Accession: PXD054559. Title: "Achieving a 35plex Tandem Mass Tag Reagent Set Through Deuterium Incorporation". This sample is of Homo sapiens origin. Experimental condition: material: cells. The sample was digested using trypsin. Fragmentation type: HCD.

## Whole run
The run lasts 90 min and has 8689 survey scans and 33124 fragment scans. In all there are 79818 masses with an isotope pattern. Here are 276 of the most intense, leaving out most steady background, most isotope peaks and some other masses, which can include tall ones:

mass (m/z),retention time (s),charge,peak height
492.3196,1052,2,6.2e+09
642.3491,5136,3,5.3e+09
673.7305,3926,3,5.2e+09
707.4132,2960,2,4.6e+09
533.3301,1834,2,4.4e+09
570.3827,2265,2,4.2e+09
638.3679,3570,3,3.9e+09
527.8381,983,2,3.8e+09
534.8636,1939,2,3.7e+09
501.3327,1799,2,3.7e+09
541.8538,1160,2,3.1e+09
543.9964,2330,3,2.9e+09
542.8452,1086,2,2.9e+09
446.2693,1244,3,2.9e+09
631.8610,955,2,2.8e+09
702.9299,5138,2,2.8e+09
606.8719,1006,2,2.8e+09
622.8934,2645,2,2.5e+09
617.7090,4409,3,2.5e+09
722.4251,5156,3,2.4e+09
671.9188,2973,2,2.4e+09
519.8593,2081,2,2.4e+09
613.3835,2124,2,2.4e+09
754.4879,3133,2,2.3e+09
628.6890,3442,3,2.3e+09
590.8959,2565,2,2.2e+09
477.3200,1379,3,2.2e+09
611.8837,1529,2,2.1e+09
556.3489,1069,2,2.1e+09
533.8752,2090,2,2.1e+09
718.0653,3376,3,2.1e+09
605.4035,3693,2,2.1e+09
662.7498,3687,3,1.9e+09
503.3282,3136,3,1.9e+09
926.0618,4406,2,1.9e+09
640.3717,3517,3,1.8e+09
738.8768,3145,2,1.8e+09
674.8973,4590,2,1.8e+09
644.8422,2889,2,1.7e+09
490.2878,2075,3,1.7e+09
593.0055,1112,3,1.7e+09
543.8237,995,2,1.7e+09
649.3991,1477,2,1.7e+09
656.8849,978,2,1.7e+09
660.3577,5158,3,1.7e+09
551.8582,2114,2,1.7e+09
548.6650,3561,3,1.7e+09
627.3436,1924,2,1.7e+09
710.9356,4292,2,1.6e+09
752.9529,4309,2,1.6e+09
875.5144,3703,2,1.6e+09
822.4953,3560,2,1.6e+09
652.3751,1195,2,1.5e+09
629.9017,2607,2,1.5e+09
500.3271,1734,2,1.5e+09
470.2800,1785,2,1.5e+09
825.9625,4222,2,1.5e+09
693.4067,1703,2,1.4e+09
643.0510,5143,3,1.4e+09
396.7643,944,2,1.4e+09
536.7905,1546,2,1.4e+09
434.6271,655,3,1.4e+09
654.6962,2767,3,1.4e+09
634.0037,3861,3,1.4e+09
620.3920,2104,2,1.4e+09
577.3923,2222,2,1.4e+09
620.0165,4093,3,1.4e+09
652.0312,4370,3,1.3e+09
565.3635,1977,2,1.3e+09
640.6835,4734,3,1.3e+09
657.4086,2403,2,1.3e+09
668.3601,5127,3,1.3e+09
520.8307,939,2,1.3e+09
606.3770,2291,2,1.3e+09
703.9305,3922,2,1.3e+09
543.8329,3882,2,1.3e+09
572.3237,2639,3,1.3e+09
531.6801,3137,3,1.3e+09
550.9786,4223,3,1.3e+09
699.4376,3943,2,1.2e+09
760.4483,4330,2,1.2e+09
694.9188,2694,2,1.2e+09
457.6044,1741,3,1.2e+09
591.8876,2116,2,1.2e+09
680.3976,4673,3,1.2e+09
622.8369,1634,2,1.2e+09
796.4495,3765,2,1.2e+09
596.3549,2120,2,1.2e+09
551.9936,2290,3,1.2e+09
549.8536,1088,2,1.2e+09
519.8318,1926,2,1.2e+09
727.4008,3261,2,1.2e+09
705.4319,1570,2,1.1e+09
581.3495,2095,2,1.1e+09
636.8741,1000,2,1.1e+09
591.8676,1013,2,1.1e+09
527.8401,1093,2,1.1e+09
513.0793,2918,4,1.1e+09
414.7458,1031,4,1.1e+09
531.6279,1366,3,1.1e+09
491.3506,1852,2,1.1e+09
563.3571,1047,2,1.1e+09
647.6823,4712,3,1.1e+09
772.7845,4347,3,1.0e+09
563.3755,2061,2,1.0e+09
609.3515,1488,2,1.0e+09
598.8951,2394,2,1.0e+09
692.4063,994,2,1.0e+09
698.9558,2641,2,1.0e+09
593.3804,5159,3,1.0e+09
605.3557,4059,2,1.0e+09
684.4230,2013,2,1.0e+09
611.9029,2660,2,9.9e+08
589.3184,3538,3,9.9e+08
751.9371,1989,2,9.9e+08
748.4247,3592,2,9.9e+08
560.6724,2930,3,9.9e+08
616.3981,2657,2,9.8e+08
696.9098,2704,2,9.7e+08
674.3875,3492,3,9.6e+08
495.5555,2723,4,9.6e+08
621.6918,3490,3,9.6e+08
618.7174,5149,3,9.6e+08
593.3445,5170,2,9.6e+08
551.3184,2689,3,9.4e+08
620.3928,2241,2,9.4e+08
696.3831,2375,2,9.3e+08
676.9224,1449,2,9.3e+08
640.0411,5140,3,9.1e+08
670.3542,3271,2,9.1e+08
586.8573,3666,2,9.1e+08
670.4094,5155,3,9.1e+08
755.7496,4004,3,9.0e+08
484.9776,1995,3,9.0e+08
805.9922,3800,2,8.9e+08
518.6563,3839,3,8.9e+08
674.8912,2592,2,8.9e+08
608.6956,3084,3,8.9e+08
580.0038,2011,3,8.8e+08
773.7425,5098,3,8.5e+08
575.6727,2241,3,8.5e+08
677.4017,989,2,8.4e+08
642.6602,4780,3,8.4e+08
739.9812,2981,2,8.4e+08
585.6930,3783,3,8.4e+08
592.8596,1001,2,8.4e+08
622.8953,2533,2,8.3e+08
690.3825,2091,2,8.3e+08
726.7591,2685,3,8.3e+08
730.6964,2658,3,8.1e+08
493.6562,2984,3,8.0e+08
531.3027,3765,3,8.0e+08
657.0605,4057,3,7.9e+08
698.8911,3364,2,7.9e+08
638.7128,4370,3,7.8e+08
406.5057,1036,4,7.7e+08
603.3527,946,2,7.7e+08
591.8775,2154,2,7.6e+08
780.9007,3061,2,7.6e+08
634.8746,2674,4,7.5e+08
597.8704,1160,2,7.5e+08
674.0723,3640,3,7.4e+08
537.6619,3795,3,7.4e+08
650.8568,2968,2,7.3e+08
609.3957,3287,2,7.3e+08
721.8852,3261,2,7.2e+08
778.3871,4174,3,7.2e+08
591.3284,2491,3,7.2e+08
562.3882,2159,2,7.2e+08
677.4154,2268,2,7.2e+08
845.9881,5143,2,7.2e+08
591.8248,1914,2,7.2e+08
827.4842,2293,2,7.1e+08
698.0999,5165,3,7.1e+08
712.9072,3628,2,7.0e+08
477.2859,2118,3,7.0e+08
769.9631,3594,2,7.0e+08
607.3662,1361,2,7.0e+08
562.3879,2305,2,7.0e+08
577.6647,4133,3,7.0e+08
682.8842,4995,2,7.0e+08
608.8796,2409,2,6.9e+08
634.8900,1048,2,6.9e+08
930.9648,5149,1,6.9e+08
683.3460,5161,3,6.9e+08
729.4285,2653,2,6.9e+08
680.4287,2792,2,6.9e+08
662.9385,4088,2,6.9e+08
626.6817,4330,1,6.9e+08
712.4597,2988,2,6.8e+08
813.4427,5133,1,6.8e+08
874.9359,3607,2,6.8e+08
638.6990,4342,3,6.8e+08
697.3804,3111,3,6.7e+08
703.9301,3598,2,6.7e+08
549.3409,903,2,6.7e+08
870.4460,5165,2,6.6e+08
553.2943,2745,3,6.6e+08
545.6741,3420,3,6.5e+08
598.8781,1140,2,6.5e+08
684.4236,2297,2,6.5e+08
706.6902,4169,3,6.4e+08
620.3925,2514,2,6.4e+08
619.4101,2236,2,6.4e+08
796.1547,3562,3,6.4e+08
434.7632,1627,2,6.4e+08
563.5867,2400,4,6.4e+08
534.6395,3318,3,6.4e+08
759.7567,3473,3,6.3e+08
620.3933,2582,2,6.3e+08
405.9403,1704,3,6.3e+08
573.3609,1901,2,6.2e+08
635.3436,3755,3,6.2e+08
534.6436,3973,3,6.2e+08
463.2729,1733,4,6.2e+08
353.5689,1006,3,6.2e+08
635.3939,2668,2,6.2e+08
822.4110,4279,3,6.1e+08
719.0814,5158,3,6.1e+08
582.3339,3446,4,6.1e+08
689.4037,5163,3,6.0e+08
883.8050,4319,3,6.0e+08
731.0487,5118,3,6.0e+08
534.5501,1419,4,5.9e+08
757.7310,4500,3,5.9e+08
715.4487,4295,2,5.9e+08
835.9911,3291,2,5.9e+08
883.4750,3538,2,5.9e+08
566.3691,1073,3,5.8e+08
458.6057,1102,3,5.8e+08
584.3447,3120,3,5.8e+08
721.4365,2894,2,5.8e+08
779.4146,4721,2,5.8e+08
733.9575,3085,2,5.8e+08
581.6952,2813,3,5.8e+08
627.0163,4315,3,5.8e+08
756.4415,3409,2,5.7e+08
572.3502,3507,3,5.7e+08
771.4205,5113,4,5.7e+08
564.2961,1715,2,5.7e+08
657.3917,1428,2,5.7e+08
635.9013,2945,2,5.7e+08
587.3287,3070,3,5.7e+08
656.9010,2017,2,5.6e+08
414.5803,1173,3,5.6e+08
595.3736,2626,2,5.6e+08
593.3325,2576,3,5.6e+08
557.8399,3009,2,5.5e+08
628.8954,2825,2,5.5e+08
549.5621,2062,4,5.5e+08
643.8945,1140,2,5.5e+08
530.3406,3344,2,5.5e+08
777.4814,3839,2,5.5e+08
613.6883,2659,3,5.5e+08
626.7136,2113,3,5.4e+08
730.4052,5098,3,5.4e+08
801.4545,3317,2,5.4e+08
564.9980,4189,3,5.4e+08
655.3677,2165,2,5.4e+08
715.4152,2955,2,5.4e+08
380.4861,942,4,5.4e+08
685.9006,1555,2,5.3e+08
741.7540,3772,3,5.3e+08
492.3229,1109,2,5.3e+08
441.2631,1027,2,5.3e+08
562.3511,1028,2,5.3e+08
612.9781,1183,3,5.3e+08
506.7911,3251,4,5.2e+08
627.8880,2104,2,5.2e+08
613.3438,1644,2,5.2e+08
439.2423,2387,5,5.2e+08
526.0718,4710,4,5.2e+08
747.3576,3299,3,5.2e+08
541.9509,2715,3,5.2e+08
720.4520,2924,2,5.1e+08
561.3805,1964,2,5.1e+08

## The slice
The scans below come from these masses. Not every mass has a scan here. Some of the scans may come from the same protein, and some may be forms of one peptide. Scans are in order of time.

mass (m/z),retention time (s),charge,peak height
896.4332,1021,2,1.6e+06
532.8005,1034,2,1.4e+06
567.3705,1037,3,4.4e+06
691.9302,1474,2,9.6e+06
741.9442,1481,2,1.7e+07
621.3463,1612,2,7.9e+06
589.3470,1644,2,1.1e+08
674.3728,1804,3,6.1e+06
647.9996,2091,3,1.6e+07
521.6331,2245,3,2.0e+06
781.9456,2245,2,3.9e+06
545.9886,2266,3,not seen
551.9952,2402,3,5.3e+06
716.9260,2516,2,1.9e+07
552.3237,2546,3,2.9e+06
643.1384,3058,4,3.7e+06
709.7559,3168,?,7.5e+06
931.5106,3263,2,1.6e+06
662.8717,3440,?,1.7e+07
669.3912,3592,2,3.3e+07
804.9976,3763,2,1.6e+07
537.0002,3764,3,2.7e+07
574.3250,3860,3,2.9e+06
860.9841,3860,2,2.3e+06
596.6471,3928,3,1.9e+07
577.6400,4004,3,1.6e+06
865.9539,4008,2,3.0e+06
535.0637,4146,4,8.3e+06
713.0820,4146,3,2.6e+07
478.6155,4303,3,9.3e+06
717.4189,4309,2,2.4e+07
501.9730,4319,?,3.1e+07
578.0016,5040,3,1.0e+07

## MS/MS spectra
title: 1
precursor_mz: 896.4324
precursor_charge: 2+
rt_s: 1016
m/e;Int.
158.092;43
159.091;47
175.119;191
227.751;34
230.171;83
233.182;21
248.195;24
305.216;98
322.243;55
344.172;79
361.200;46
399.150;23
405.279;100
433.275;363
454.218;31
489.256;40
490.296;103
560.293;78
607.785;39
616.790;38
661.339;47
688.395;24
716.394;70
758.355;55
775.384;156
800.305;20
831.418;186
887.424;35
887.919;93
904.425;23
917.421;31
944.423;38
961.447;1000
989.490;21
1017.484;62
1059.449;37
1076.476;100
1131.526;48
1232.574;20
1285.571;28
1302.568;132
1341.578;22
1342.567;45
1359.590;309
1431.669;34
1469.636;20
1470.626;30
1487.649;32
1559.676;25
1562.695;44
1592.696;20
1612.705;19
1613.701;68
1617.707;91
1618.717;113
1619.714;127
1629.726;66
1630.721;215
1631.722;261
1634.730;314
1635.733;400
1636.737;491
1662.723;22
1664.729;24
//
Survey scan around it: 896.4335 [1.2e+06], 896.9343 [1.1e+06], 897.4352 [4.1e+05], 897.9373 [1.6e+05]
Possible sequences:
* (+304.21)-QGPEDGENTAQWR [99%]
Protein: Presenilin-2 (PSEN2, P49810)
Marked peaks: y1-NH3 = 158.09, imm(W) = 159.09, y1 = 175.12, intact tag = 305.22, y2-NH3 = 344.17, y2 = 361.20, internal GPED = 399.15, a1 = 405.28, b1 = 433.28, y3 = 489.26, b2 = 490.30, y4 = 560.29, y5 = 661.34, a4 = 688.40, b4 = 716.39, y6-NH3 = 758.36, y6 = 775.38, b5 = 831.42, p-H2O 2+ = 887.42, p-NH3 2+ = 887.92, y7 = 904.43, y8-NH3 = 944.42, y8 = 961.45, a7 = 989.49, b7 = 1017.48, y9-NH3 = 1059.45, y9 = 1076.48, b8 = 1131.53, b9 = 1232.57, y11 = 1302.57, y12-H2O = 1341.58, y12-NH3 = 1342.57, y12 = 1359.59, b11 = 1431.67

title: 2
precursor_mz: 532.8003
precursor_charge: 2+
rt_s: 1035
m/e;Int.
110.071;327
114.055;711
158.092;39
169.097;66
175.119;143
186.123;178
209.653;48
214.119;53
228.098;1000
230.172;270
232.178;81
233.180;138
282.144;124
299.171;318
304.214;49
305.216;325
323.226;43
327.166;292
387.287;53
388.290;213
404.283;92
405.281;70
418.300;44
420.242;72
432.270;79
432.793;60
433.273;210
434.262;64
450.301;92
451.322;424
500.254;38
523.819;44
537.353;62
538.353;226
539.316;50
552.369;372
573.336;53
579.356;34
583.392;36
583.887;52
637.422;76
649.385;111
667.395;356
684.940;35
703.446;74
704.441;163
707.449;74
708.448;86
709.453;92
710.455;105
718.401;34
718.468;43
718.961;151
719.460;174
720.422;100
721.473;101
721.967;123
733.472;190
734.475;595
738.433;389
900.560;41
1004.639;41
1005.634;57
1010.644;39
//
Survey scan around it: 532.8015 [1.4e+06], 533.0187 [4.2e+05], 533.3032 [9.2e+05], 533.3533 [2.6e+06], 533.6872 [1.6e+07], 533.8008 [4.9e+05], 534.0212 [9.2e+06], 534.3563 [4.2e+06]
Possible sequences:
* (+42.01)-ANVADTK(+304.21) [99%]
Protein: DnaJ homolog subfamily A member 2 (DNAJA2, O60884)
Marked peaks: b1 = 114.06, internal NV-CO = 186.12, internal NV = 214.12, b2 = 228.10, a3 = 299.17, intact tag = 305.22, b3 = 327.17, y1 = 451.32, y2 = 552.37, y3-H2O = 649.39, y3 = 667.40, y4-H2O = 720.42, y4 = 738.43

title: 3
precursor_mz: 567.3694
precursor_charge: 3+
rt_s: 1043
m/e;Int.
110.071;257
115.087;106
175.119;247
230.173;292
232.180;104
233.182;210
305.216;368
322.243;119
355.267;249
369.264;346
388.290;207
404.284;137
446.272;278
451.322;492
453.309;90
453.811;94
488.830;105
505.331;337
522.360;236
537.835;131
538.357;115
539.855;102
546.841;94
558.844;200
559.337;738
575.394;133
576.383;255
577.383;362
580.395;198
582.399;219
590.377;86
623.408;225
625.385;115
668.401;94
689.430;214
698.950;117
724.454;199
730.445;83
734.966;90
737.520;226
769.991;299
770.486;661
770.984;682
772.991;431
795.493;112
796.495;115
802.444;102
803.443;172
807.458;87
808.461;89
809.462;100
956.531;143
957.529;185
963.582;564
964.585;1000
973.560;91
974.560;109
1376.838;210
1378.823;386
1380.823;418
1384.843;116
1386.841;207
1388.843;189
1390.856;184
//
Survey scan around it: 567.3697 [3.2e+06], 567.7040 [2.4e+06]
Possible sequences:
* (+304.21)-K(+304.21)PAATTAK(+304.21) [99%]
Protein: ATPase family AAA domain-containing protein 2 (ATAD2, Q6PL18)
Marked peaks: intact tag = 305.22, b1 2+ = 369.26, y1 = 451.32, b3 2+ = 453.31, b3 2+ isotope = 453.81, b4 2+ = 488.83, y2-NH3 = 505.33, y2 = 522.36, y3 = 623.41, y4 = 724.45, b1 = 737.52, y5 = 795.49, y5 isotope = 796.50, y7 = 963.58

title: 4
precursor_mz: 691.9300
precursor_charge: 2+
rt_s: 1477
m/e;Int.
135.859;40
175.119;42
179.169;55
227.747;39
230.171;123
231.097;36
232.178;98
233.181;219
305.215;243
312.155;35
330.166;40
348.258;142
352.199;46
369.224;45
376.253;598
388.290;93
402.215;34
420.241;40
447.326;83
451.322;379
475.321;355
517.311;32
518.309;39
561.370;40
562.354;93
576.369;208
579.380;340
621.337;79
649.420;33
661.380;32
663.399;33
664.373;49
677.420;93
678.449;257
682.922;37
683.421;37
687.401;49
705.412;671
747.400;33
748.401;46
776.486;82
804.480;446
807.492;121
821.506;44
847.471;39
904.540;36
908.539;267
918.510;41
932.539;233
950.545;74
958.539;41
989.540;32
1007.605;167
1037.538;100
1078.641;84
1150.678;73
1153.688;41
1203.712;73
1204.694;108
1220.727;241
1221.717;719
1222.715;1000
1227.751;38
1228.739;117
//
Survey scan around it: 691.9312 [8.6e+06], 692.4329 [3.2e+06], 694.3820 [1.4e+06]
Possible sequences:
* (+304.21)-ALSEVQK(+304.21) [70%]
Protein: Serine/threonine-protein kinase Nek11 (NEK11, Q8NG66), if the peptide is right
Marked peaks: intact tag = 305.22, internal LSE-H2O = 312.16, internal LSE = 330.17, a1 = 348.26, b1 = 376.25, y1 = 451.32, y2-H2O = 561.37, y2-NH3 = 562.35, b3 = 576.37, y2 = 579.38, a4 = 677.42, y3 = 678.45, p-H2O 2+ = 682.92, p-NH3 2+ = 683.42, b4-H2O = 687.40, b4 = 705.41, a5 = 776.49, b5 = 804.48, y4 = 807.49, a6 = 904.54, b6 = 932.54, y6 = 1007.61

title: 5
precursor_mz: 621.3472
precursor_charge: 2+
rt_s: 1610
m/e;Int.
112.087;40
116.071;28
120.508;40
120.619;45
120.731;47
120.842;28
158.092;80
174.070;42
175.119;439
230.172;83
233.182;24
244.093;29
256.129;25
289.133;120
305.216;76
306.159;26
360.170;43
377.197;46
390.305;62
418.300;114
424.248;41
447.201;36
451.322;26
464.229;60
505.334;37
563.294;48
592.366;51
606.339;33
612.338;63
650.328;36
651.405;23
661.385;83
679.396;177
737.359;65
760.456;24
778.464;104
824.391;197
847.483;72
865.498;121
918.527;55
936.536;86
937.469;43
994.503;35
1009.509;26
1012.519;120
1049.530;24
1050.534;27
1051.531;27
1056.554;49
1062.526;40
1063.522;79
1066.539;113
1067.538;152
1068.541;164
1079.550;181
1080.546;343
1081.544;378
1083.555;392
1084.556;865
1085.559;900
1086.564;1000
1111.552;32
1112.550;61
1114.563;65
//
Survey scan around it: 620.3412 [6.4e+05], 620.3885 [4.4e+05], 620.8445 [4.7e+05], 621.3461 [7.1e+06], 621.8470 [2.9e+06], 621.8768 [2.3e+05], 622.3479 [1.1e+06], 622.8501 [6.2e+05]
Possible sequences:
* (+304.21)-LSSSVSAMR [99%]
Protein: CLIP-associating protein 2 (CLASP2, O75122)
Marked peaks: imm(R-NH3) = 112.09, y1-NH3 = 158.09, y1 = 175.12, y2-NH3 = 289.13, intact tag = 305.22, y2 = 306.16, y3-NH3 = 360.17, y3 = 377.20, a1 = 390.31, b1 = 418.30, y4-NH3 = 447.20, y4 = 464.23, b2 = 505.33, y5 = 563.29, b3 = 592.37, p-H2O 2+ = 612.34, y6 = 650.33, b4-H2O = 661.39, b4 = 679.40, y7 = 737.36, b5-H2O = 760.46, b5 = 778.46, y8 = 824.39, b6-H2O = 847.48, b6 = 865.50, b7-H2O = 918.53, b7 = 936.54

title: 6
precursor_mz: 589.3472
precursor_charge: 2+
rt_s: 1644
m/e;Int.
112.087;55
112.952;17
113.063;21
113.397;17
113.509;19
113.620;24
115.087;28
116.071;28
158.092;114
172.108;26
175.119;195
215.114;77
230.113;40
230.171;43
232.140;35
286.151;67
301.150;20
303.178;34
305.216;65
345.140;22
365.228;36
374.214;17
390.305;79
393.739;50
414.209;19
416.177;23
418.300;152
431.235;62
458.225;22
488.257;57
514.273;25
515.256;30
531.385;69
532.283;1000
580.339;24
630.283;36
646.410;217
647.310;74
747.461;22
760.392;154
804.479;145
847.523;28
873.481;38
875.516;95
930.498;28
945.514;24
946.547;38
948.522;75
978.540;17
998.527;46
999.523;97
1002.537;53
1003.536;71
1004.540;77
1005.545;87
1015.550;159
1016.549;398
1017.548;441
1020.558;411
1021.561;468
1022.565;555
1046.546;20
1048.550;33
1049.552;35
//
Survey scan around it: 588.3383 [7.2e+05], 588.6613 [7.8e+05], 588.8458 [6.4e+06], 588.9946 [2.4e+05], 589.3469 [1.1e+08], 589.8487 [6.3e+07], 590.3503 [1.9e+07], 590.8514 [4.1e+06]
Possible sequences:
* (+304.21)-ILDTGAAGR [99%]
Protein: Protein disulfide-isomerase A6 (PDIA6, Q15084)
Marked peaks: imm(R-NH3) = 112.09, y1-NH3 = 158.09, y1 = 175.12, y2-NH3 = 215.11, internal TGA = 230.11, y2 = 232.14, y3-NH3 = 286.15, internal TGAA = 301.15, y3 = 303.18, intact tag = 305.22, internal DTGA = 345.14, y4 = 374.21, a1 = 390.31, y5-NH3 = 414.21, b1 = 418.30, y5 = 431.24, y6-H2O = 514.27, y6-NH3 = 515.26, b2 = 531.39, y6 = 532.28, p-H2O 2+ = 580.34, y7-NH3 = 630.28, b3 = 646.41, y7 = 647.31, b4 = 747.46, y8 = 760.39, b5 = 804.48, a6 = 847.52, b6 = 875.52, b7 = 946.55

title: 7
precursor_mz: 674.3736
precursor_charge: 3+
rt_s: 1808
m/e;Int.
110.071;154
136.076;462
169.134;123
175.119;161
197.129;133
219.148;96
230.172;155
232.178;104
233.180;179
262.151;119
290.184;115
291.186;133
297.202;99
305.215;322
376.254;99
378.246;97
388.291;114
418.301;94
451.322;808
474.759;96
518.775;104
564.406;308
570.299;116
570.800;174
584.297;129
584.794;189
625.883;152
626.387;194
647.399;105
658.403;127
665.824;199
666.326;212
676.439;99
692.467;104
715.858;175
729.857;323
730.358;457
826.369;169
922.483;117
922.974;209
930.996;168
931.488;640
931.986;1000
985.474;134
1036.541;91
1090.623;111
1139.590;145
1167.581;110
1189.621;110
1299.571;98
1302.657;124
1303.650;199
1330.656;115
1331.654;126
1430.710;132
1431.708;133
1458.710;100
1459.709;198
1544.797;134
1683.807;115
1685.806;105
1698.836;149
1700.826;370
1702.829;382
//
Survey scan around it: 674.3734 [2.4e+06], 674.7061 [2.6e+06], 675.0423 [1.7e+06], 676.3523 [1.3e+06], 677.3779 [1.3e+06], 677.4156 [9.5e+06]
Possible sequences:
* (+304.21)-SRAEAESMYQIK(+304.21) [40%]
Protein: Keratin, type II cytoskeletal 8 (KRT8, P05787) (or a close relative), if the peptide is right
Marked peaks: imm(Y) = 136.08, intact tag = 305.22, y1 = 451.32, b6 2+ = 474.76, y2 = 564.41, y3 = 692.47, b6-NH3 = 931.49

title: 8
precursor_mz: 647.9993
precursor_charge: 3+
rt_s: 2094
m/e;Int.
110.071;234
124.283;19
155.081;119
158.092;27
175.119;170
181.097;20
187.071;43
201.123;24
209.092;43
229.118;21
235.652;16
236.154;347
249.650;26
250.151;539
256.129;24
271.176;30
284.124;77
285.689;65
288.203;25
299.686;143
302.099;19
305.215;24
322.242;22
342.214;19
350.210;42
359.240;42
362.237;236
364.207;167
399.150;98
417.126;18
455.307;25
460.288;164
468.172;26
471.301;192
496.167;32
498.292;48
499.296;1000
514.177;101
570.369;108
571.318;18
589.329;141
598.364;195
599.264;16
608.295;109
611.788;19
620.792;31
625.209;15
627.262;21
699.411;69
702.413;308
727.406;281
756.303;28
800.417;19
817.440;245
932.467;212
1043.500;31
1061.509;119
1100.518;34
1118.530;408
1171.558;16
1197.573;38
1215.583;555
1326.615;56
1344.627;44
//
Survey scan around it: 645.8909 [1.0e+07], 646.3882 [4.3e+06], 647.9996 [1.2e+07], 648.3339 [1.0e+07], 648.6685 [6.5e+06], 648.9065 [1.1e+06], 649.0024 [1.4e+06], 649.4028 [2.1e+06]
Possible sequences:
* (+304.21)-GHVEPGEDDLETALR [99%]
Protein: Bis(5'-nucleosyl)-tetraphosphatase [asymmetrical] (NUDT2, P50583)
Marked peaks: imm(H) = 110.07, internal PG = 155.08, y1-NH3 = 158.09, y1 = 175.12, internal GE = 187.07, internal VE-CO = 201.12, internal VE = 229.12, b2 2+ = 250.15, y2-NH3 = 271.18, internal EPG = 284.12, y2 = 288.20, b3 2+ = 299.69, internal GED = 302.10, intact tag = 305.22, y3-NH3 = 342.21, y3 = 359.24, b1 = 362.24, b4 2+ = 364.21, internal PGED = 399.15, internal GEDD = 417.13, y4 = 460.29, a2 = 471.30, b2 = 499.30, internal PGEDD = 514.18, a3 = 570.37, y5-H2O = 571.32, y5 = 589.33, b3 = 598.36, y11 2+ = 608.30, b9-H2O 2+ = 611.79, b9 2+ = 620.79, internal PGEDDL = 627.26, a4 = 699.41, y6 = 702.41, b4 = 727.41, y7-NH3 = 800.42, y7 = 817.44, y8 = 932.47, y9-H2O = 1043.50, y9 = 1061.51, y10-H2O = 1100.52, y10 = 1118.53, y11-H2O = 1197.57, y11 = 1215.58, y12-H2O = 1326.62, y12 = 1344.63

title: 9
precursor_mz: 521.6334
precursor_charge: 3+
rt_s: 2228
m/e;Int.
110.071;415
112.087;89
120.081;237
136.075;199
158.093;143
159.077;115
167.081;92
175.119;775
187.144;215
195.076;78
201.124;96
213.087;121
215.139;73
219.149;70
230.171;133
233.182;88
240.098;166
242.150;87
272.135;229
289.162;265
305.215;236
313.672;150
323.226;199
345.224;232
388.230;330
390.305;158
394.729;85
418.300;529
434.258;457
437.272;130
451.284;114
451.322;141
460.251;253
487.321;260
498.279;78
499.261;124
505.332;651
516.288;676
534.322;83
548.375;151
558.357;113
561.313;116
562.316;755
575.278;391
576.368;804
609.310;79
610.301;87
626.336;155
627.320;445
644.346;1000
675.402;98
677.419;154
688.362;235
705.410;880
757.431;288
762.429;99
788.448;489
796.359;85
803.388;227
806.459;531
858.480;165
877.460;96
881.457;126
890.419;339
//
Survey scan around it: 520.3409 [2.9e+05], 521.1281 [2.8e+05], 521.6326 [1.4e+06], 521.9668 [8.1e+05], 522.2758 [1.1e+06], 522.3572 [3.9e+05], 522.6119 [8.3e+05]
Possible sequences:
* (+304.21)-LSAETLQQVNR [99%]
Protein: Pseudouridylate synthase 1 homolog (PUS1, Q9Y606)
Marked peaks: imm(R-NH3) = 112.09, y1-NH3 = 158.09, internal SA = 159.08, y1 = 175.12, internal TL-CO = 187.14, internal TL = 215.14, internal LQ = 242.15, y2-NH3 = 272.14, y2 = 289.16, intact tag = 305.22, y3 = 388.23, a1 = 390.31, b1 = 418.30, b2-H2O = 487.32, y4-H2O = 498.28, y4-NH3 = 499.26, b2 = 505.33, y4 = 516.29, a3 = 548.38, b3-H2O = 558.36, b3 = 576.37, y5-NH3 = 627.32, y5 = 644.35, a4 = 677.42, b4 = 705.41, y6 = 757.43, b5-H2O = 788.45, b5 = 806.46, y7 = 858.48

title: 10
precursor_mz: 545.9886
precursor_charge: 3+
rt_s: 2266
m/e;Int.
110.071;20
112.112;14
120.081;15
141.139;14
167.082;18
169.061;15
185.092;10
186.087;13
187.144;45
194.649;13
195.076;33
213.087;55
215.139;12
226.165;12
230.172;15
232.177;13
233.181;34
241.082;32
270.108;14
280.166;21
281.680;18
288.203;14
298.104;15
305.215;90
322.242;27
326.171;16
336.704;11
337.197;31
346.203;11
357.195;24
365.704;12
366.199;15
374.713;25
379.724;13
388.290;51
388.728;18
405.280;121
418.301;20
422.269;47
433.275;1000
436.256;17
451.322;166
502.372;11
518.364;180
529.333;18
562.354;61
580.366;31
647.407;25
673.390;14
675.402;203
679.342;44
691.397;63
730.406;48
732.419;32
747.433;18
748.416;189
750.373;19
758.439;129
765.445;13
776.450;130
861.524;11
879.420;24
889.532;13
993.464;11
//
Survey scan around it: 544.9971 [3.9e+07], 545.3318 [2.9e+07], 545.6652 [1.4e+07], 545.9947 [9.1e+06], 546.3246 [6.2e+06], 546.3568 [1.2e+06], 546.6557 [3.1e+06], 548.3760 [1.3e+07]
Possible sequences:
* (+304.21)-QLETLGQE(-18.01)K(+304.21) [40%]
* (+304.21)-QLET(-18.01)LGQEK(+304.21) [15%]
Protein: Keratin, type II cytoskeletal 8 (KRT8, P05787) (or a close relative), if the peptide is right
Marked peaks, taking the likeliest candidate: internal GQ = 186.09, internal TL-CO = 187.14, internal TL = 215.14, y1 2+ = 226.17, y2 2+ = 281.68, intact tag = 305.22, y3-H2O 2+ = 336.70, y3-NH3 2+ = 337.20, y4-NH3 2+ = 365.70, a1 = 405.28, b1 = 433.28, y1 = 451.32, a2 = 518.36, b2-NH3 = 529.33, y2 = 562.35, a3 = 647.41, y3-NH3 = 673.39, b3 = 675.40, y4-NH3 = 730.41, y4 = 747.43, b4-H2O = 758.44, b4 = 776.45, b5 = 889.53

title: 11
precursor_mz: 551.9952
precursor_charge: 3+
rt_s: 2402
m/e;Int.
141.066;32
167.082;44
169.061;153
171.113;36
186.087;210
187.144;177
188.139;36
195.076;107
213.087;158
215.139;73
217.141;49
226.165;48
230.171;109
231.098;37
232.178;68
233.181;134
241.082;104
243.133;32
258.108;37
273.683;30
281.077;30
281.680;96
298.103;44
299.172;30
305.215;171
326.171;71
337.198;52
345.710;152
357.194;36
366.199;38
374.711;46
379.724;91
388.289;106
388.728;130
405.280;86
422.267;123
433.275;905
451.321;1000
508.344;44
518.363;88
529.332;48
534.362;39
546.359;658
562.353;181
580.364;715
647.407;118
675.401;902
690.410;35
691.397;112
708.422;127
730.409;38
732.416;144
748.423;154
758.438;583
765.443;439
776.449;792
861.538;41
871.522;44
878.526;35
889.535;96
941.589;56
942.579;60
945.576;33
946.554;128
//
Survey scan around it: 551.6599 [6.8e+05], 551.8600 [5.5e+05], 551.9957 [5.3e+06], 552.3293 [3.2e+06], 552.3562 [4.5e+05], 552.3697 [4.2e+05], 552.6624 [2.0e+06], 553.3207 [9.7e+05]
Possible sequences:
* (+304.21)-QLETLGQEK(+304.21) [99%]
Protein: Keratin, type II cytoskeletal 8 (KRT8, P05787) (or a close relative)
Marked peaks: internal LG = 171.11, internal GQ = 186.09, internal TL-CO = 187.14, internal ET-H2O = 213.09, internal TL = 215.14, y1 2+ = 226.17, internal ET = 231.10, internal LE = 243.13, internal QE = 258.11, y2-H2O 2+ = 281.68, internal LGQ = 299.17, intact tag = 305.22, y3-H2O 2+ = 345.71, y4-NH3 2+ = 374.71, a1 = 405.28, b1 = 433.28, y1 = 451.32, a2 = 518.36, b2-NH3 = 529.33, b2 = 546.36, y2-H2O = 562.35, y2 = 580.36, a3 = 647.41, b3 = 675.40, y3-H2O = 690.41, y3-NH3 = 691.40, y3 = 708.42, y4-NH3 = 748.42, b4-H2O = 758.44, y4 = 765.44, b4 = 776.45, a5 = 861.54, b5-H2O = 871.52, y5 = 878.53, b5 = 889.54, b6 = 946.55

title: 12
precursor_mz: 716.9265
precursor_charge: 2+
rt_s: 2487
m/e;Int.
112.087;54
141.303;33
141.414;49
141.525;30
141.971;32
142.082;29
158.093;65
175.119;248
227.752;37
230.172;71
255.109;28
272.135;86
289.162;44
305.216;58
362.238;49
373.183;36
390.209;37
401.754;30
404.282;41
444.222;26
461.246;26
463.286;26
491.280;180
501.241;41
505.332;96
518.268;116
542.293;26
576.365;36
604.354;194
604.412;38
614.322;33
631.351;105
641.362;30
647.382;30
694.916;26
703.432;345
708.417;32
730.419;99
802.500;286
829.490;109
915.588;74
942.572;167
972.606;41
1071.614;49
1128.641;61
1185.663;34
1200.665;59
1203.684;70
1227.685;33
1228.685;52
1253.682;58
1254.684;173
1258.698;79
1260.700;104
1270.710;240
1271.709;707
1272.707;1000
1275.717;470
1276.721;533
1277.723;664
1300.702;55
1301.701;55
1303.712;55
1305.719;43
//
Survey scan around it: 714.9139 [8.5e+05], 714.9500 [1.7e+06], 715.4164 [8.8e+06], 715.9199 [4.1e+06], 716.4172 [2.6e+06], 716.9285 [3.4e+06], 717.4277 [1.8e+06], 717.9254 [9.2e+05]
Possible sequences:
* (+304.21)-GEIVVIGATNR [99%]
Protein: ATPase family AAA domain-containing protein 2 (ATAD2, Q6PL18) (or a close relative)
Marked peaks: imm(R-NH3) = 112.09, y1-NH3 = 158.09, y1 = 175.12, y2-NH3 = 272.14, y2 = 289.16, intact tag = 305.22, b1 = 362.24, y3-NH3 = 373.18, y3 = 390.21, y4-NH3 = 444.22, y4 = 461.25, a2 = 463.29, b2 = 491.28, y5-NH3 = 501.24, y5 = 518.27, a3 = 576.37, y6-NH3 = 614.32, y6 = 631.35, b4 = 703.43, p-NH3 2+ = 708.42, y7 = 730.42, b5 = 802.50, y8 = 829.49, b6 = 915.59, y9 = 942.57, b7 = 972.61, y10 = 1071.61

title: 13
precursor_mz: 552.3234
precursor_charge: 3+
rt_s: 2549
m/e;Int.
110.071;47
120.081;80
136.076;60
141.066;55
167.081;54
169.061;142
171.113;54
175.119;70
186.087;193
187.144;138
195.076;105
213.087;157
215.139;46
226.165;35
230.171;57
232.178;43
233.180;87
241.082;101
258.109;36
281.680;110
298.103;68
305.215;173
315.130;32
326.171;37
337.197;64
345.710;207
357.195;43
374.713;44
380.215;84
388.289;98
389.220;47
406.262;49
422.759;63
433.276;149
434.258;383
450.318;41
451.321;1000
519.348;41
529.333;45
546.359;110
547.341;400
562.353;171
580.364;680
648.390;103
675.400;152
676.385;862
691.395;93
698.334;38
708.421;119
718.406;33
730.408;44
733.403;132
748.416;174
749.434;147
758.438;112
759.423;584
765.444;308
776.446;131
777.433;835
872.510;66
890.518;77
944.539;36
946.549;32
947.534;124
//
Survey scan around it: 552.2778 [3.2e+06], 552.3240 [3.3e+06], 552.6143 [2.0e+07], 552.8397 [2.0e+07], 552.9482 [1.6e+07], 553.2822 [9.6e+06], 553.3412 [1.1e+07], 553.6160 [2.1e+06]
Against scan 11, this peptide measures about 0.98 Da heavier. The peaks in common include that scan's y1, y1 2+, y2, y3 and y4. Moved by the same mass: scan 11's b1 to 434.26, b2 to 547.34, b3 to 676.39, b4 to 777.43, b5 to 890.52.
Possible sequences:
* (+304.21)-Q(+0.98)LETLGQEK(+304.21) [99%]
Protein: Keratin, type II cytoskeletal 8 (KRT8, P05787) (or a close relative)
Marked peaks: internal LG = 171.11, internal GQ = 186.09, internal TL-CO = 187.14, internal TL = 215.14, y1 2+ = 226.17, internal QE = 258.11, y2-H2O 2+ = 281.68, intact tag = 305.22, internal GQE = 315.13, y3-H2O 2+ = 345.71, y4-NH3 2+ = 374.71, a1 = 406.26, b1 = 434.26, y1 = 451.32, a2 = 519.35, b2-H2O = 529.33, b2 = 547.34, y2-H2O = 562.35, y2 = 580.36, a3 = 648.39, b3 = 676.39, y3-NH3 = 691.40, y3 = 708.42, y4-NH3 = 748.42, a4 = 749.43, b4-H2O = 759.42, y4 = 765.44, b4 = 777.43, b5-H2O = 872.51, b5 = 890.52, b6 = 947.53

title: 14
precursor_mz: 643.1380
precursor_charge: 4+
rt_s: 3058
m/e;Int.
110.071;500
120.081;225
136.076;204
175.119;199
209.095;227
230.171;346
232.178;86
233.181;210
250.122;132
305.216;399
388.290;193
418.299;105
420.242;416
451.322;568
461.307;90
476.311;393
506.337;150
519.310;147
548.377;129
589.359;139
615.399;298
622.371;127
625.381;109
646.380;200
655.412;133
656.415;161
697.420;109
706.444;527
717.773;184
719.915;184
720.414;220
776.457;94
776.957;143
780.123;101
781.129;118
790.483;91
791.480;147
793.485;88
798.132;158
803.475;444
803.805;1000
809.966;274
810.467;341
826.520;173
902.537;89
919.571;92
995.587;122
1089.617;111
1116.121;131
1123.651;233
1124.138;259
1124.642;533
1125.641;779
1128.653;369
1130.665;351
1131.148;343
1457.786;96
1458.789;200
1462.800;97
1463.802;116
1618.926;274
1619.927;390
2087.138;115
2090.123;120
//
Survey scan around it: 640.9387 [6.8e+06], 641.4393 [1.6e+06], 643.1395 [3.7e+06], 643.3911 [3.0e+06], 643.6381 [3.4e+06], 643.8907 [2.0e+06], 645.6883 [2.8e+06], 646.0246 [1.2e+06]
Possible sequences:
* (+304.21)-DVK(+304.21)PENFLVGRPGTK(+304.21) [99%]
Protein: Casein kinase I isoform gamma-2 (CSNK1G2, P78368)
Marked peaks: imm(F) = 120.08, intact tag = 305.22, b1 = 420.24, y1 = 451.32, b3 2+ = 476.31, b2 = 519.31, b5 2+ = 589.36, b6 2+ = 646.38, y4 = 706.44, b7 2+ = 719.92, b7 2+ isotope = 720.41, b8 2+ = 776.46, b8 2+ isotope = 776.96, y12 2+ = 809.97, y12 2+ isotope = 810.47, y6-NH3 = 902.54, y6 = 919.57, y12 = 1618.93, y12 isotope = 1619.93

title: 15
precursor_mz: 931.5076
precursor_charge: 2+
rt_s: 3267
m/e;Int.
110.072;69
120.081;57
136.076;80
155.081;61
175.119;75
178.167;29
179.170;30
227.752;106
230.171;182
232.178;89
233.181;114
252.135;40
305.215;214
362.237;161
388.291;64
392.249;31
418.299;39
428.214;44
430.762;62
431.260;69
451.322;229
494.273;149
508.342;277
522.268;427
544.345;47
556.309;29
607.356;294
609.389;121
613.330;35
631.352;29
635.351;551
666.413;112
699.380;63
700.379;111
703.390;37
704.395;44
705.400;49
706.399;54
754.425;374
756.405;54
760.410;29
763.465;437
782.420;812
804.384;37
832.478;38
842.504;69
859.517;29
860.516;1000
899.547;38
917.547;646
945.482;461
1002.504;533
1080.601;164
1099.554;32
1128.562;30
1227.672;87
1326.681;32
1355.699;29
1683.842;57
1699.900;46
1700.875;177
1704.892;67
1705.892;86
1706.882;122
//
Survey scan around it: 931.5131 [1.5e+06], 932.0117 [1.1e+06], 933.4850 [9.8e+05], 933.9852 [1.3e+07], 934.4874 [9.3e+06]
Possible sequences:
* (+304.21)-GC(+57.02)LFYGPPGTGK(+304.21) [99%]
Protein: ATPase family AAA domain-containing protein 2 (ATAD2, Q6PL18) (or a close relative)
Marked peaks: imm(F) = 120.08, imm(Y) = 136.08, internal GP = 155.08, internal GPP = 252.14, intact tag = 305.22, b1 = 362.24, y6 2+ = 430.76, y6 2+ isotope = 431.26, y1 = 451.32, a2 = 494.27, y2 = 508.34, b2 = 522.27, a3 = 607.36, y3 = 609.39, b3 = 635.35, y4 = 666.41, a4 = 754.43, y5 = 763.47, b4 = 782.42, y6-H2O = 842.50, y6 = 860.52, y7 = 917.55, b5 = 945.48, b6 = 1002.50, y8 = 1080.60, b7 = 1099.55, y9 = 1227.67

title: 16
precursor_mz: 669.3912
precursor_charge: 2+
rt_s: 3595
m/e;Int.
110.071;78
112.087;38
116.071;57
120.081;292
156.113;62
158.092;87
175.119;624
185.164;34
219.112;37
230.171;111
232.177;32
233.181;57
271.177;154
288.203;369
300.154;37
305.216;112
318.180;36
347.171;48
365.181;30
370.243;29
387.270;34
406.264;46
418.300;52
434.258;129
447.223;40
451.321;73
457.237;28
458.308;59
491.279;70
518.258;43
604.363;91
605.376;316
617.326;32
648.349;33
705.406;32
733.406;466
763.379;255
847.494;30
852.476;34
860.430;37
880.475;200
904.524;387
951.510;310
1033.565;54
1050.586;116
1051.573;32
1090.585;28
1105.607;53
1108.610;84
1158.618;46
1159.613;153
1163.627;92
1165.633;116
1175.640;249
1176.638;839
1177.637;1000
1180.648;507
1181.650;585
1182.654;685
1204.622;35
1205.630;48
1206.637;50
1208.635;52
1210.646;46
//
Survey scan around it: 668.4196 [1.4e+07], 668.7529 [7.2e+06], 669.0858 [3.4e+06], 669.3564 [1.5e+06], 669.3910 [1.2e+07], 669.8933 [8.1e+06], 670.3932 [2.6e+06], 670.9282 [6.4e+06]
Possible sequences:
* (+304.21)-EGLEFAVIR [99%]
Protein: Pseudouridylate synthase 1 homolog (PUS1, Q9Y606)
Marked peaks: imm(R-NH3) = 112.09, imm(F) = 120.08, y1-NH3 = 158.09, y1 = 175.12, y2-NH3 = 271.18, y2 = 288.20, internal GLE = 300.15, intact tag = 305.22, internal FAV = 318.18, y3-NH3 = 370.24, y3 = 387.27, a1 = 406.26, b1 = 434.26, internal GLEF = 447.22, y4 = 458.31, b2 = 491.28, b3 = 604.36, y5 = 605.38, a4 = 705.41, b4 = 733.41, y7 = 847.49, a5 = 852.48, b5 = 880.48, y8 = 904.52, b6 = 951.51, b7 = 1050.59

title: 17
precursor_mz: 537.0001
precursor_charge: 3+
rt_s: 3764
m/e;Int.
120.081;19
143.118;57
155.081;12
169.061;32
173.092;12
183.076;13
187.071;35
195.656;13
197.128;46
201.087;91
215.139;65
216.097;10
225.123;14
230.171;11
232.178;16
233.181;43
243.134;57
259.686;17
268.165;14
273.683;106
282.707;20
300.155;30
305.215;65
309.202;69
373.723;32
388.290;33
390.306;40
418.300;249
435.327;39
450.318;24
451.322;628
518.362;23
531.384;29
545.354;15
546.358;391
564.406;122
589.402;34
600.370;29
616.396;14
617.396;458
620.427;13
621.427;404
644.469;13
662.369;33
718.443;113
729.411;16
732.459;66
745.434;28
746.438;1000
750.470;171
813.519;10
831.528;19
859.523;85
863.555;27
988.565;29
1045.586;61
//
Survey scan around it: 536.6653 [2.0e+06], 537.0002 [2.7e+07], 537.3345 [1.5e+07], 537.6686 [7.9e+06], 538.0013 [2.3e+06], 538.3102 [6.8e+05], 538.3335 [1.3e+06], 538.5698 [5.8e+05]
Possible sequences:
* (+304.21)-LQAEIEGLK(+304.21) [99%]
Protein: Keratin, type II cytoskeletal 8 (KRT8, P05787) (or a close relative)
Marked peaks: internal EG-H2O = 169.06, internal AE-CO = 173.09, internal AE-H2O = 183.08, internal EG = 187.07, internal AE = 201.09, internal EI-CO = 215.14, internal EI-H2O = 225.12, internal EI = 243.13, y2 2+ = 282.71, internal IEG = 300.16, intact tag = 305.22, a1 = 390.31, b1 = 418.30, y1 = 451.32, a2 = 518.36, b2 = 546.36, y2 = 564.41, a3 = 589.40, b3-NH3 = 600.37, b3 = 617.40, y3 = 621.43, a4 = 718.44, b4-NH3 = 729.41, y4-H2O = 732.46, b4 = 746.44, y4 = 750.47, a5 = 831.53, b5 = 859.52, y5 = 863.56, b6 = 988.57, b7 = 1045.59

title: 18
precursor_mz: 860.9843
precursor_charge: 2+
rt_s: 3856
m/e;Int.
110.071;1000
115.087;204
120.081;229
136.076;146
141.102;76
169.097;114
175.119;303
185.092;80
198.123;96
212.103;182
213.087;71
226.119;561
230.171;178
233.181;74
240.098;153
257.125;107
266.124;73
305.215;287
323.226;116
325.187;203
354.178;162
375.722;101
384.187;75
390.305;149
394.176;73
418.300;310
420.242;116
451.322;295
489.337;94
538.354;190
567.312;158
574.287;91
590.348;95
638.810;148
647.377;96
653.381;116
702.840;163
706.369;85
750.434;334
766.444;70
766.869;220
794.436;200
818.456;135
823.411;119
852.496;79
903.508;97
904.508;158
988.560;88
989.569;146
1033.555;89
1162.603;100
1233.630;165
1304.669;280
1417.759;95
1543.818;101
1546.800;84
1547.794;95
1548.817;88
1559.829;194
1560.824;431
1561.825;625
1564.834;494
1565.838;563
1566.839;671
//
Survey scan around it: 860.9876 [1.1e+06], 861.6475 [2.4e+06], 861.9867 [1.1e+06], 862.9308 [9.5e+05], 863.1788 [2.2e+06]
Possible sequences:
* (+304.21)-LAAEELGVVTMQR [90%]
Protein: VWFA and cache domain-containing protein 1 (CACHD1, Q5VU97)
Marked peaks: y1 = 175.12, intact tag = 305.22, a1 = 390.31, b1 = 418.30, b2 = 489.34, b5 = 818.46, y8 = 903.51, b7 = 988.56

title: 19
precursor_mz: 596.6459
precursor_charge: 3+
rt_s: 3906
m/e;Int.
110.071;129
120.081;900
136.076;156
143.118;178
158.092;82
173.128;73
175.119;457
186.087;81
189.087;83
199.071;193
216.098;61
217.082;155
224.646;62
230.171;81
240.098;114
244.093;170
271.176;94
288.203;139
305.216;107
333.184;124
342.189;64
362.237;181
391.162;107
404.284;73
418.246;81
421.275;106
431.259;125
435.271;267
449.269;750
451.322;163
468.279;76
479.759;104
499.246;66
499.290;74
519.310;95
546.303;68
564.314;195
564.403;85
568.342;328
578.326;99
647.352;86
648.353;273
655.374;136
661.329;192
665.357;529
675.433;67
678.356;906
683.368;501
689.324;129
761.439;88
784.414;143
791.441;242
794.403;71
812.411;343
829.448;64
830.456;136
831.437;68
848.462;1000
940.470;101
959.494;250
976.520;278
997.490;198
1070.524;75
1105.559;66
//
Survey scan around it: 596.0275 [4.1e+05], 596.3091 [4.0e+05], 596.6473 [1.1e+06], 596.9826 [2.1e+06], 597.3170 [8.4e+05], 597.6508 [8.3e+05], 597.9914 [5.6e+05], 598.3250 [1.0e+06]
Possible sequences:
* (+304.21)-GSFSEQGINEFLR [99%]
Protein: Protein disulfide-isomerase A6 (PDIA6, Q15084)
Marked peaks: imm(F) = 120.08, y1-NH3 = 158.09, y1 = 175.12, internal QG = 186.09, internal SE-CO = 189.09, internal SE-H2O = 199.07, internal NE-CO = 216.10, internal SE = 217.08, internal NE = 244.09, y2-NH3 = 271.18, y2 = 288.20, intact tag = 305.22, b1 = 362.24, internal NEF = 391.16, y3-NH3 = 418.25, a2 = 421.28, b2-H2O = 431.26, y3 = 435.27, b2 = 449.27, y8-H2O 2+ = 479.76, y4-H2O = 546.30, y4 = 564.31, a3 = 568.34, b3-H2O = 578.33, a4 = 655.37, y5-NH3 = 661.33, b4-H2O = 665.36, y5 = 678.36, b4 = 683.37, a5 = 784.41, y6 = 791.44, b5-H2O = 794.40, b5 = 812.41, y7-H2O = 830.46, y7-NH3 = 831.44, y7 = 848.46, b6 = 940.47, y8-NH3 = 959.49, y8 = 976.52, b7 = 997.49, y9 = 1105.56

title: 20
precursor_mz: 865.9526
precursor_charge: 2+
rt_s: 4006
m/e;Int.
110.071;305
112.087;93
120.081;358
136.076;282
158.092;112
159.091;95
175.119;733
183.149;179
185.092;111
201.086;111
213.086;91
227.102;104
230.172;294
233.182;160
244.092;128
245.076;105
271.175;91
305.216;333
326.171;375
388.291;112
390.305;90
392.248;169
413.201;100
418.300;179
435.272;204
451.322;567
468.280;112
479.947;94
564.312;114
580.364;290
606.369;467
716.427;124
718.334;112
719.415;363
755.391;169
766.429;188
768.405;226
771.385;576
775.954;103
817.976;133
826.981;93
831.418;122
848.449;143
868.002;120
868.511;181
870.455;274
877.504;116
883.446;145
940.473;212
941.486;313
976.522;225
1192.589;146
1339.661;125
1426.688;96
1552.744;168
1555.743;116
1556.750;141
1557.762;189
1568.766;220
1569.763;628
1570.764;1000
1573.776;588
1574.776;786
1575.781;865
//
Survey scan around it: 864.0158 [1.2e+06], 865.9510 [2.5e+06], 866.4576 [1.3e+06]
Against scan 19, the neutral mass is about 57.03 Da lighter. Recurring here: scan 19's y1, y3, y4 and y8. Shifted by that mass: that scan's b2 to 392.25 (b1 here), b5 to 755.39 (b4 here), b6 to 883.45 (b5 here), b7 to 940.47 (b6 here).
Possible sequences:
* (+304.21)-SFSEQGINEFLR [99%]
Protein: Protein disulfide-isomerase A6 (PDIA6, Q15084)
Marked peaks: imm(R-NH3) = 112.09, imm(F) = 120.08, y1-NH3 = 158.09, y1 = 175.12, y2-NH3 = 271.18, intact tag = 305.22, b1 = 392.25, y3 = 435.27, y4 = 564.31, b4 = 755.39, b5 = 883.45, b6 = 940.47, y8 = 976.52, y10 = 1192.59, y11 = 1339.66, b10-NH3 = 1426.69

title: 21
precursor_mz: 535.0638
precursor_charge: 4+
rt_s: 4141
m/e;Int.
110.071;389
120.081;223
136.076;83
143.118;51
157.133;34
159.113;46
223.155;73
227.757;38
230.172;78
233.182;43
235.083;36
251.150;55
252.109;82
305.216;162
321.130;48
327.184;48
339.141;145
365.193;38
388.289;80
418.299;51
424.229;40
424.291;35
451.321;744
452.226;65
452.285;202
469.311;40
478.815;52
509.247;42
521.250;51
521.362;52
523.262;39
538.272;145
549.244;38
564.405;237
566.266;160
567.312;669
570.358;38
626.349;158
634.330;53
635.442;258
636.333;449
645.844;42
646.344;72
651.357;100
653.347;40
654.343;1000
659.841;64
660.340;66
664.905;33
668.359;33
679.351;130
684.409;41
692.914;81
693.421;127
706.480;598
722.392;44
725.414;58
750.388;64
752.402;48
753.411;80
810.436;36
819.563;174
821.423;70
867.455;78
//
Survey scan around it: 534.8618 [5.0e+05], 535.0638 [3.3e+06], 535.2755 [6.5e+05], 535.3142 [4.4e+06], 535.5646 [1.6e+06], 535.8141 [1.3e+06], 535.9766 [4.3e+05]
Possible sequences:
* (+304.21)-FDSVGGLSNHIAALK(+304.21) [99%]
Protein: ATPase family AAA domain-containing protein 2 (ATAD2, Q6PL18)
Marked peaks: imm(H) = 110.07, imm(F) = 120.08, internal HI-CO = 223.16, internal HI = 251.15, internal NH = 252.11, intact tag = 305.22, internal SNH-H2O = 321.13, internal SNH = 339.14, internal NHI = 365.19, a1 = 424.29, y1 = 451.32, internal LSNH = 452.23, b1 = 452.29, y6 2+ = 478.82, y2 = 564.41, b2 = 567.31, a3 = 626.35, y3 = 635.44, b3-H2O = 636.33, b3 = 654.34, b10 2+ = 659.84, b10 2+ isotope = 660.34, y11-NH3 2+ = 684.41, y11 2+ = 692.91, y11 2+ isotope = 693.42, y4 = 706.48, a4 = 725.41, b4 = 753.41, b5 = 810.44, y5 = 819.56, b6 = 867.46

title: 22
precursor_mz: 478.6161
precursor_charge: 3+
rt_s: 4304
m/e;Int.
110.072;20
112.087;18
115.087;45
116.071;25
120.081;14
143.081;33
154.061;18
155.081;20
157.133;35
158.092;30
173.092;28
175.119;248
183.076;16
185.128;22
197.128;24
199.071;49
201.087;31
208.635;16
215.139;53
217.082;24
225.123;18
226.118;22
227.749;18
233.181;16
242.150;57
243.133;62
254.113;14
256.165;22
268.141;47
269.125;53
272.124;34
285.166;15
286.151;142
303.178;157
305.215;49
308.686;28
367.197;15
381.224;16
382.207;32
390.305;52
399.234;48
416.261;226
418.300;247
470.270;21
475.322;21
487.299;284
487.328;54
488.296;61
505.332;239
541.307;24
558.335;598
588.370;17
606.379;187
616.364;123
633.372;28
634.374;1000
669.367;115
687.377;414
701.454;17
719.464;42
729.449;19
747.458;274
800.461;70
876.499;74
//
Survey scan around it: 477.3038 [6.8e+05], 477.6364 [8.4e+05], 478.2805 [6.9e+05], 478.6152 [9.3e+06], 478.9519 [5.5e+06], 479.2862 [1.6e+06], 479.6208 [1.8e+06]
Possible sequences:
* (+304.21)-LSELEAALQR [99%]
Protein: Keratin, type II cytoskeletal 8 (KRT8, P05787) (or a close relative)
Marked peaks: imm(R-NH3) = 112.09, internal AA-CO = 115.09, internal AA = 143.08, internal AL-CO = 157.13, y1-NH3 = 158.09, internal EA-CO = 173.09, y1 = 175.12, internal EA-H2O = 183.08, internal AL = 185.13, internal SE-H2O = 199.07, internal EA = 201.09, y3 2+ = 208.64, internal EL-CO = 215.14, internal SE = 217.08, internal EL-H2O = 225.12, internal LQ = 242.15, internal EL = 243.13, internal EAA-H2O = 254.11, internal AAL = 256.17, internal EAA = 272.12, y2-H2O = 285.17, y2-NH3 = 286.15, y2 = 303.18, intact tag = 305.22, a1 = 390.31, y3-NH3 = 399.23, y3 = 416.26, b1 = 418.30, y4-NH3 = 470.27, y4 = 487.30, b2 = 505.33, y5-NH3 = 541.31, y5 = 558.34, a3 = 606.38, b3-H2O = 616.36, b3 = 634.37, y6-H2O = 669.37, y6 = 687.38, a4 = 719.46, b4-H2O = 729.45, b4 = 747.46, y7 = 800.46, b5 = 876.50

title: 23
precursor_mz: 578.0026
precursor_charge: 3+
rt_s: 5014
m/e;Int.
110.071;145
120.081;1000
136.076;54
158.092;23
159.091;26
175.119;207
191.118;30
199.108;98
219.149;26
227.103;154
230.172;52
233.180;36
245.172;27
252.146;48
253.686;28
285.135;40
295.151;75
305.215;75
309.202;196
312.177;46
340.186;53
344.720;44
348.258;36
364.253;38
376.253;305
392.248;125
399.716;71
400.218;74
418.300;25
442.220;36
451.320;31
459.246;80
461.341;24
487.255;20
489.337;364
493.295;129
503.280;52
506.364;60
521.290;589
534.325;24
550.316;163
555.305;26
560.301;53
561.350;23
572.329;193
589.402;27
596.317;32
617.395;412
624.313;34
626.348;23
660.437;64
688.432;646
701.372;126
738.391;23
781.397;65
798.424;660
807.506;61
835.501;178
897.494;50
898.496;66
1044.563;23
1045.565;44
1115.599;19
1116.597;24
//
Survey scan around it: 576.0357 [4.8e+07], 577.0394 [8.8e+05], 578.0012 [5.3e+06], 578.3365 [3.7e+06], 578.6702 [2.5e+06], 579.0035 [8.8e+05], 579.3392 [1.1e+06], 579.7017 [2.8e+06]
Possible sequences:
* (+304.21)-AIQAFVPEIFHR [99%]
Protein: DNA topoisomerase 3-alpha (TOP3A, Q13472)
Marked peaks: imm(H) = 110.07, imm(F) = 120.08, y1-NH3 = 158.09, y1 = 175.12, internal PE-CO = 199.11, internal PE = 227.10, internal FH = 285.14, y2-NH3 = 295.15, intact tag = 305.22, y2 = 312.18, internal PEI = 340.19, a1 = 348.26, b1 = 376.25, y6 2+ = 399.72, y3-NH3 = 442.22, y3 = 459.25, a2 = 461.34, internal PEIF = 487.26, b2 = 489.34, y4-NH3 = 555.31, y4 = 572.33, a3 = 589.40, b3 = 617.40, internal PEIFH = 624.31, a4 = 660.44, b4 = 688.43, y5 = 701.37, y6-NH3 = 781.40, y6 = 798.42, a5 = 807.51, b5 = 835.50, y7 = 897.49, y8 = 1044.56, y9 = 1115.60, y9 isotope = 1116.60

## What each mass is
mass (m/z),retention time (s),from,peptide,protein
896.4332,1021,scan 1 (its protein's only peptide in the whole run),(+304.21)-QGPEDGENTAQWR,PSEN2 (rests on one peptide)
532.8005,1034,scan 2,(+42.01)-ANVADTK(+304.21),DNAJA2
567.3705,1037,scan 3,(+304.21)-K(+304.21)PAATTAK(+304.21),ATAD2
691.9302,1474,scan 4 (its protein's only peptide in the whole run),(+304.21)-ALSEVQK(+304.21) (uncertain),"NEK11, if the peptide is right (rests on one peptide)"
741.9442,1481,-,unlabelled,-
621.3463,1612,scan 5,(+304.21)-LSSSVSAMR,CLASP2
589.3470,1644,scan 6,(+304.21)-ILDTGAAGR,PDIA6
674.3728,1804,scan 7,(+304.21)-SRAEAESMYQIK(+304.21) (only a guess),"KRT8 (or a close relative), if the peptide is right"
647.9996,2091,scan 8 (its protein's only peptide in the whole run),(+304.21)-GHVEPGEDDLETALR,NUDT2 (rests on one peptide)
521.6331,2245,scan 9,(+304.21)-LSAETLQQVNR,PUS1
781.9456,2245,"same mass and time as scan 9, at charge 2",(+304.21)-LSAETLQQVNR,PUS1
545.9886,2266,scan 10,(+304.21)-QLETLGQE(-18.01)K(+304.21) (only a guess),"KRT8 (or a close relative), if the peptide is right"
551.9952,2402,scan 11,(+304.21)-QLETLGQEK(+304.21),KRT8 (or a close relative)
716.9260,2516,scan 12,(+304.21)-GEIVVIGATNR,ATAD2 (or a close relative)
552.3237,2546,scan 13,(+304.21)-Q(+0.98)LETLGQEK(+304.21),KRT8 (or a close relative)
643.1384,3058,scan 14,(+304.21)-DVK(+304.21)PENFLVGRPGTK(+304.21),CSNK1G2
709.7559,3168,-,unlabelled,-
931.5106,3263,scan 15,(+304.21)-GC(+57.02)LFYGPPGTGK(+304.21),ATAD2 (or a close relative)
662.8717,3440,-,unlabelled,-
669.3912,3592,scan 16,(+304.21)-EGLEFAVIR,PUS1
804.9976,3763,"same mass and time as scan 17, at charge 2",(+304.21)-LQAEIEGLK(+304.21),KRT8 (or a close relative)
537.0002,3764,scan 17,(+304.21)-LQAEIEGLK(+304.21),KRT8 (or a close relative)
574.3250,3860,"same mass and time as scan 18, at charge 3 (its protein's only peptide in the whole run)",(+304.21)-LAAEELGVVTMQR,CACHD1 (rests on one peptide)
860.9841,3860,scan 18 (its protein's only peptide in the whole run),(+304.21)-LAAEELGVVTMQR,CACHD1 (rests on one peptide)
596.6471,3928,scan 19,(+304.21)-GSFSEQGINEFLR,PDIA6
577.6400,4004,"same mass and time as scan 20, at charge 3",(+304.21)-SFSEQGINEFLR,PDIA6
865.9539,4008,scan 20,(+304.21)-SFSEQGINEFLR,PDIA6
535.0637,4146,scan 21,(+304.21)-FDSVGGLSNHIAALK(+304.21),ATAD2
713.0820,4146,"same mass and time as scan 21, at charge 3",(+304.21)-FDSVGGLSNHIAALK(+304.21),ATAD2
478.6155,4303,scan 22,(+304.21)-LSELEAALQR,KRT8 (or a close relative)
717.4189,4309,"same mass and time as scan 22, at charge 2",(+304.21)-LSELEAALQR,KRT8 (or a close relative)
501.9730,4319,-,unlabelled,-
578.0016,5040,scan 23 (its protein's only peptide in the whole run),(+304.21)-AIQAFVPEIFHR,TOP3A (rests on one peptide)

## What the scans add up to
- Scans 3, 12, 15 and 21: 4 peptides of ATPase family AAA domain-containing protein 2 (ATAD2, Q6PL18). These scans cover residues 48-55, 425-439, 462-473 and 566-576 of its 1390 residues. 2 of the peptides could also come from a close relative.
- Scans 6, 19 and 20: 3 peptides of Protein disulfide-isomerase A6 (PDIA6, Q15084). These scans cover residues 305-313 and 374-386 of its 440 residues.
- Scans 9 and 16: 2 peptides of Pseudouridylate synthase 1 homolog (PUS1, Q9Y606). These scans cover residues 224-234 and 275-283 of its 427 residues.
- Scans 11, 13, 17 and 22: 3 peptides of Keratin, type II cytoskeletal 8 (KRT8, P05787). These scans cover residues 150-158, 317-325 and 353-362 of its 483 residues. Scans 7 and 10 may belong here too.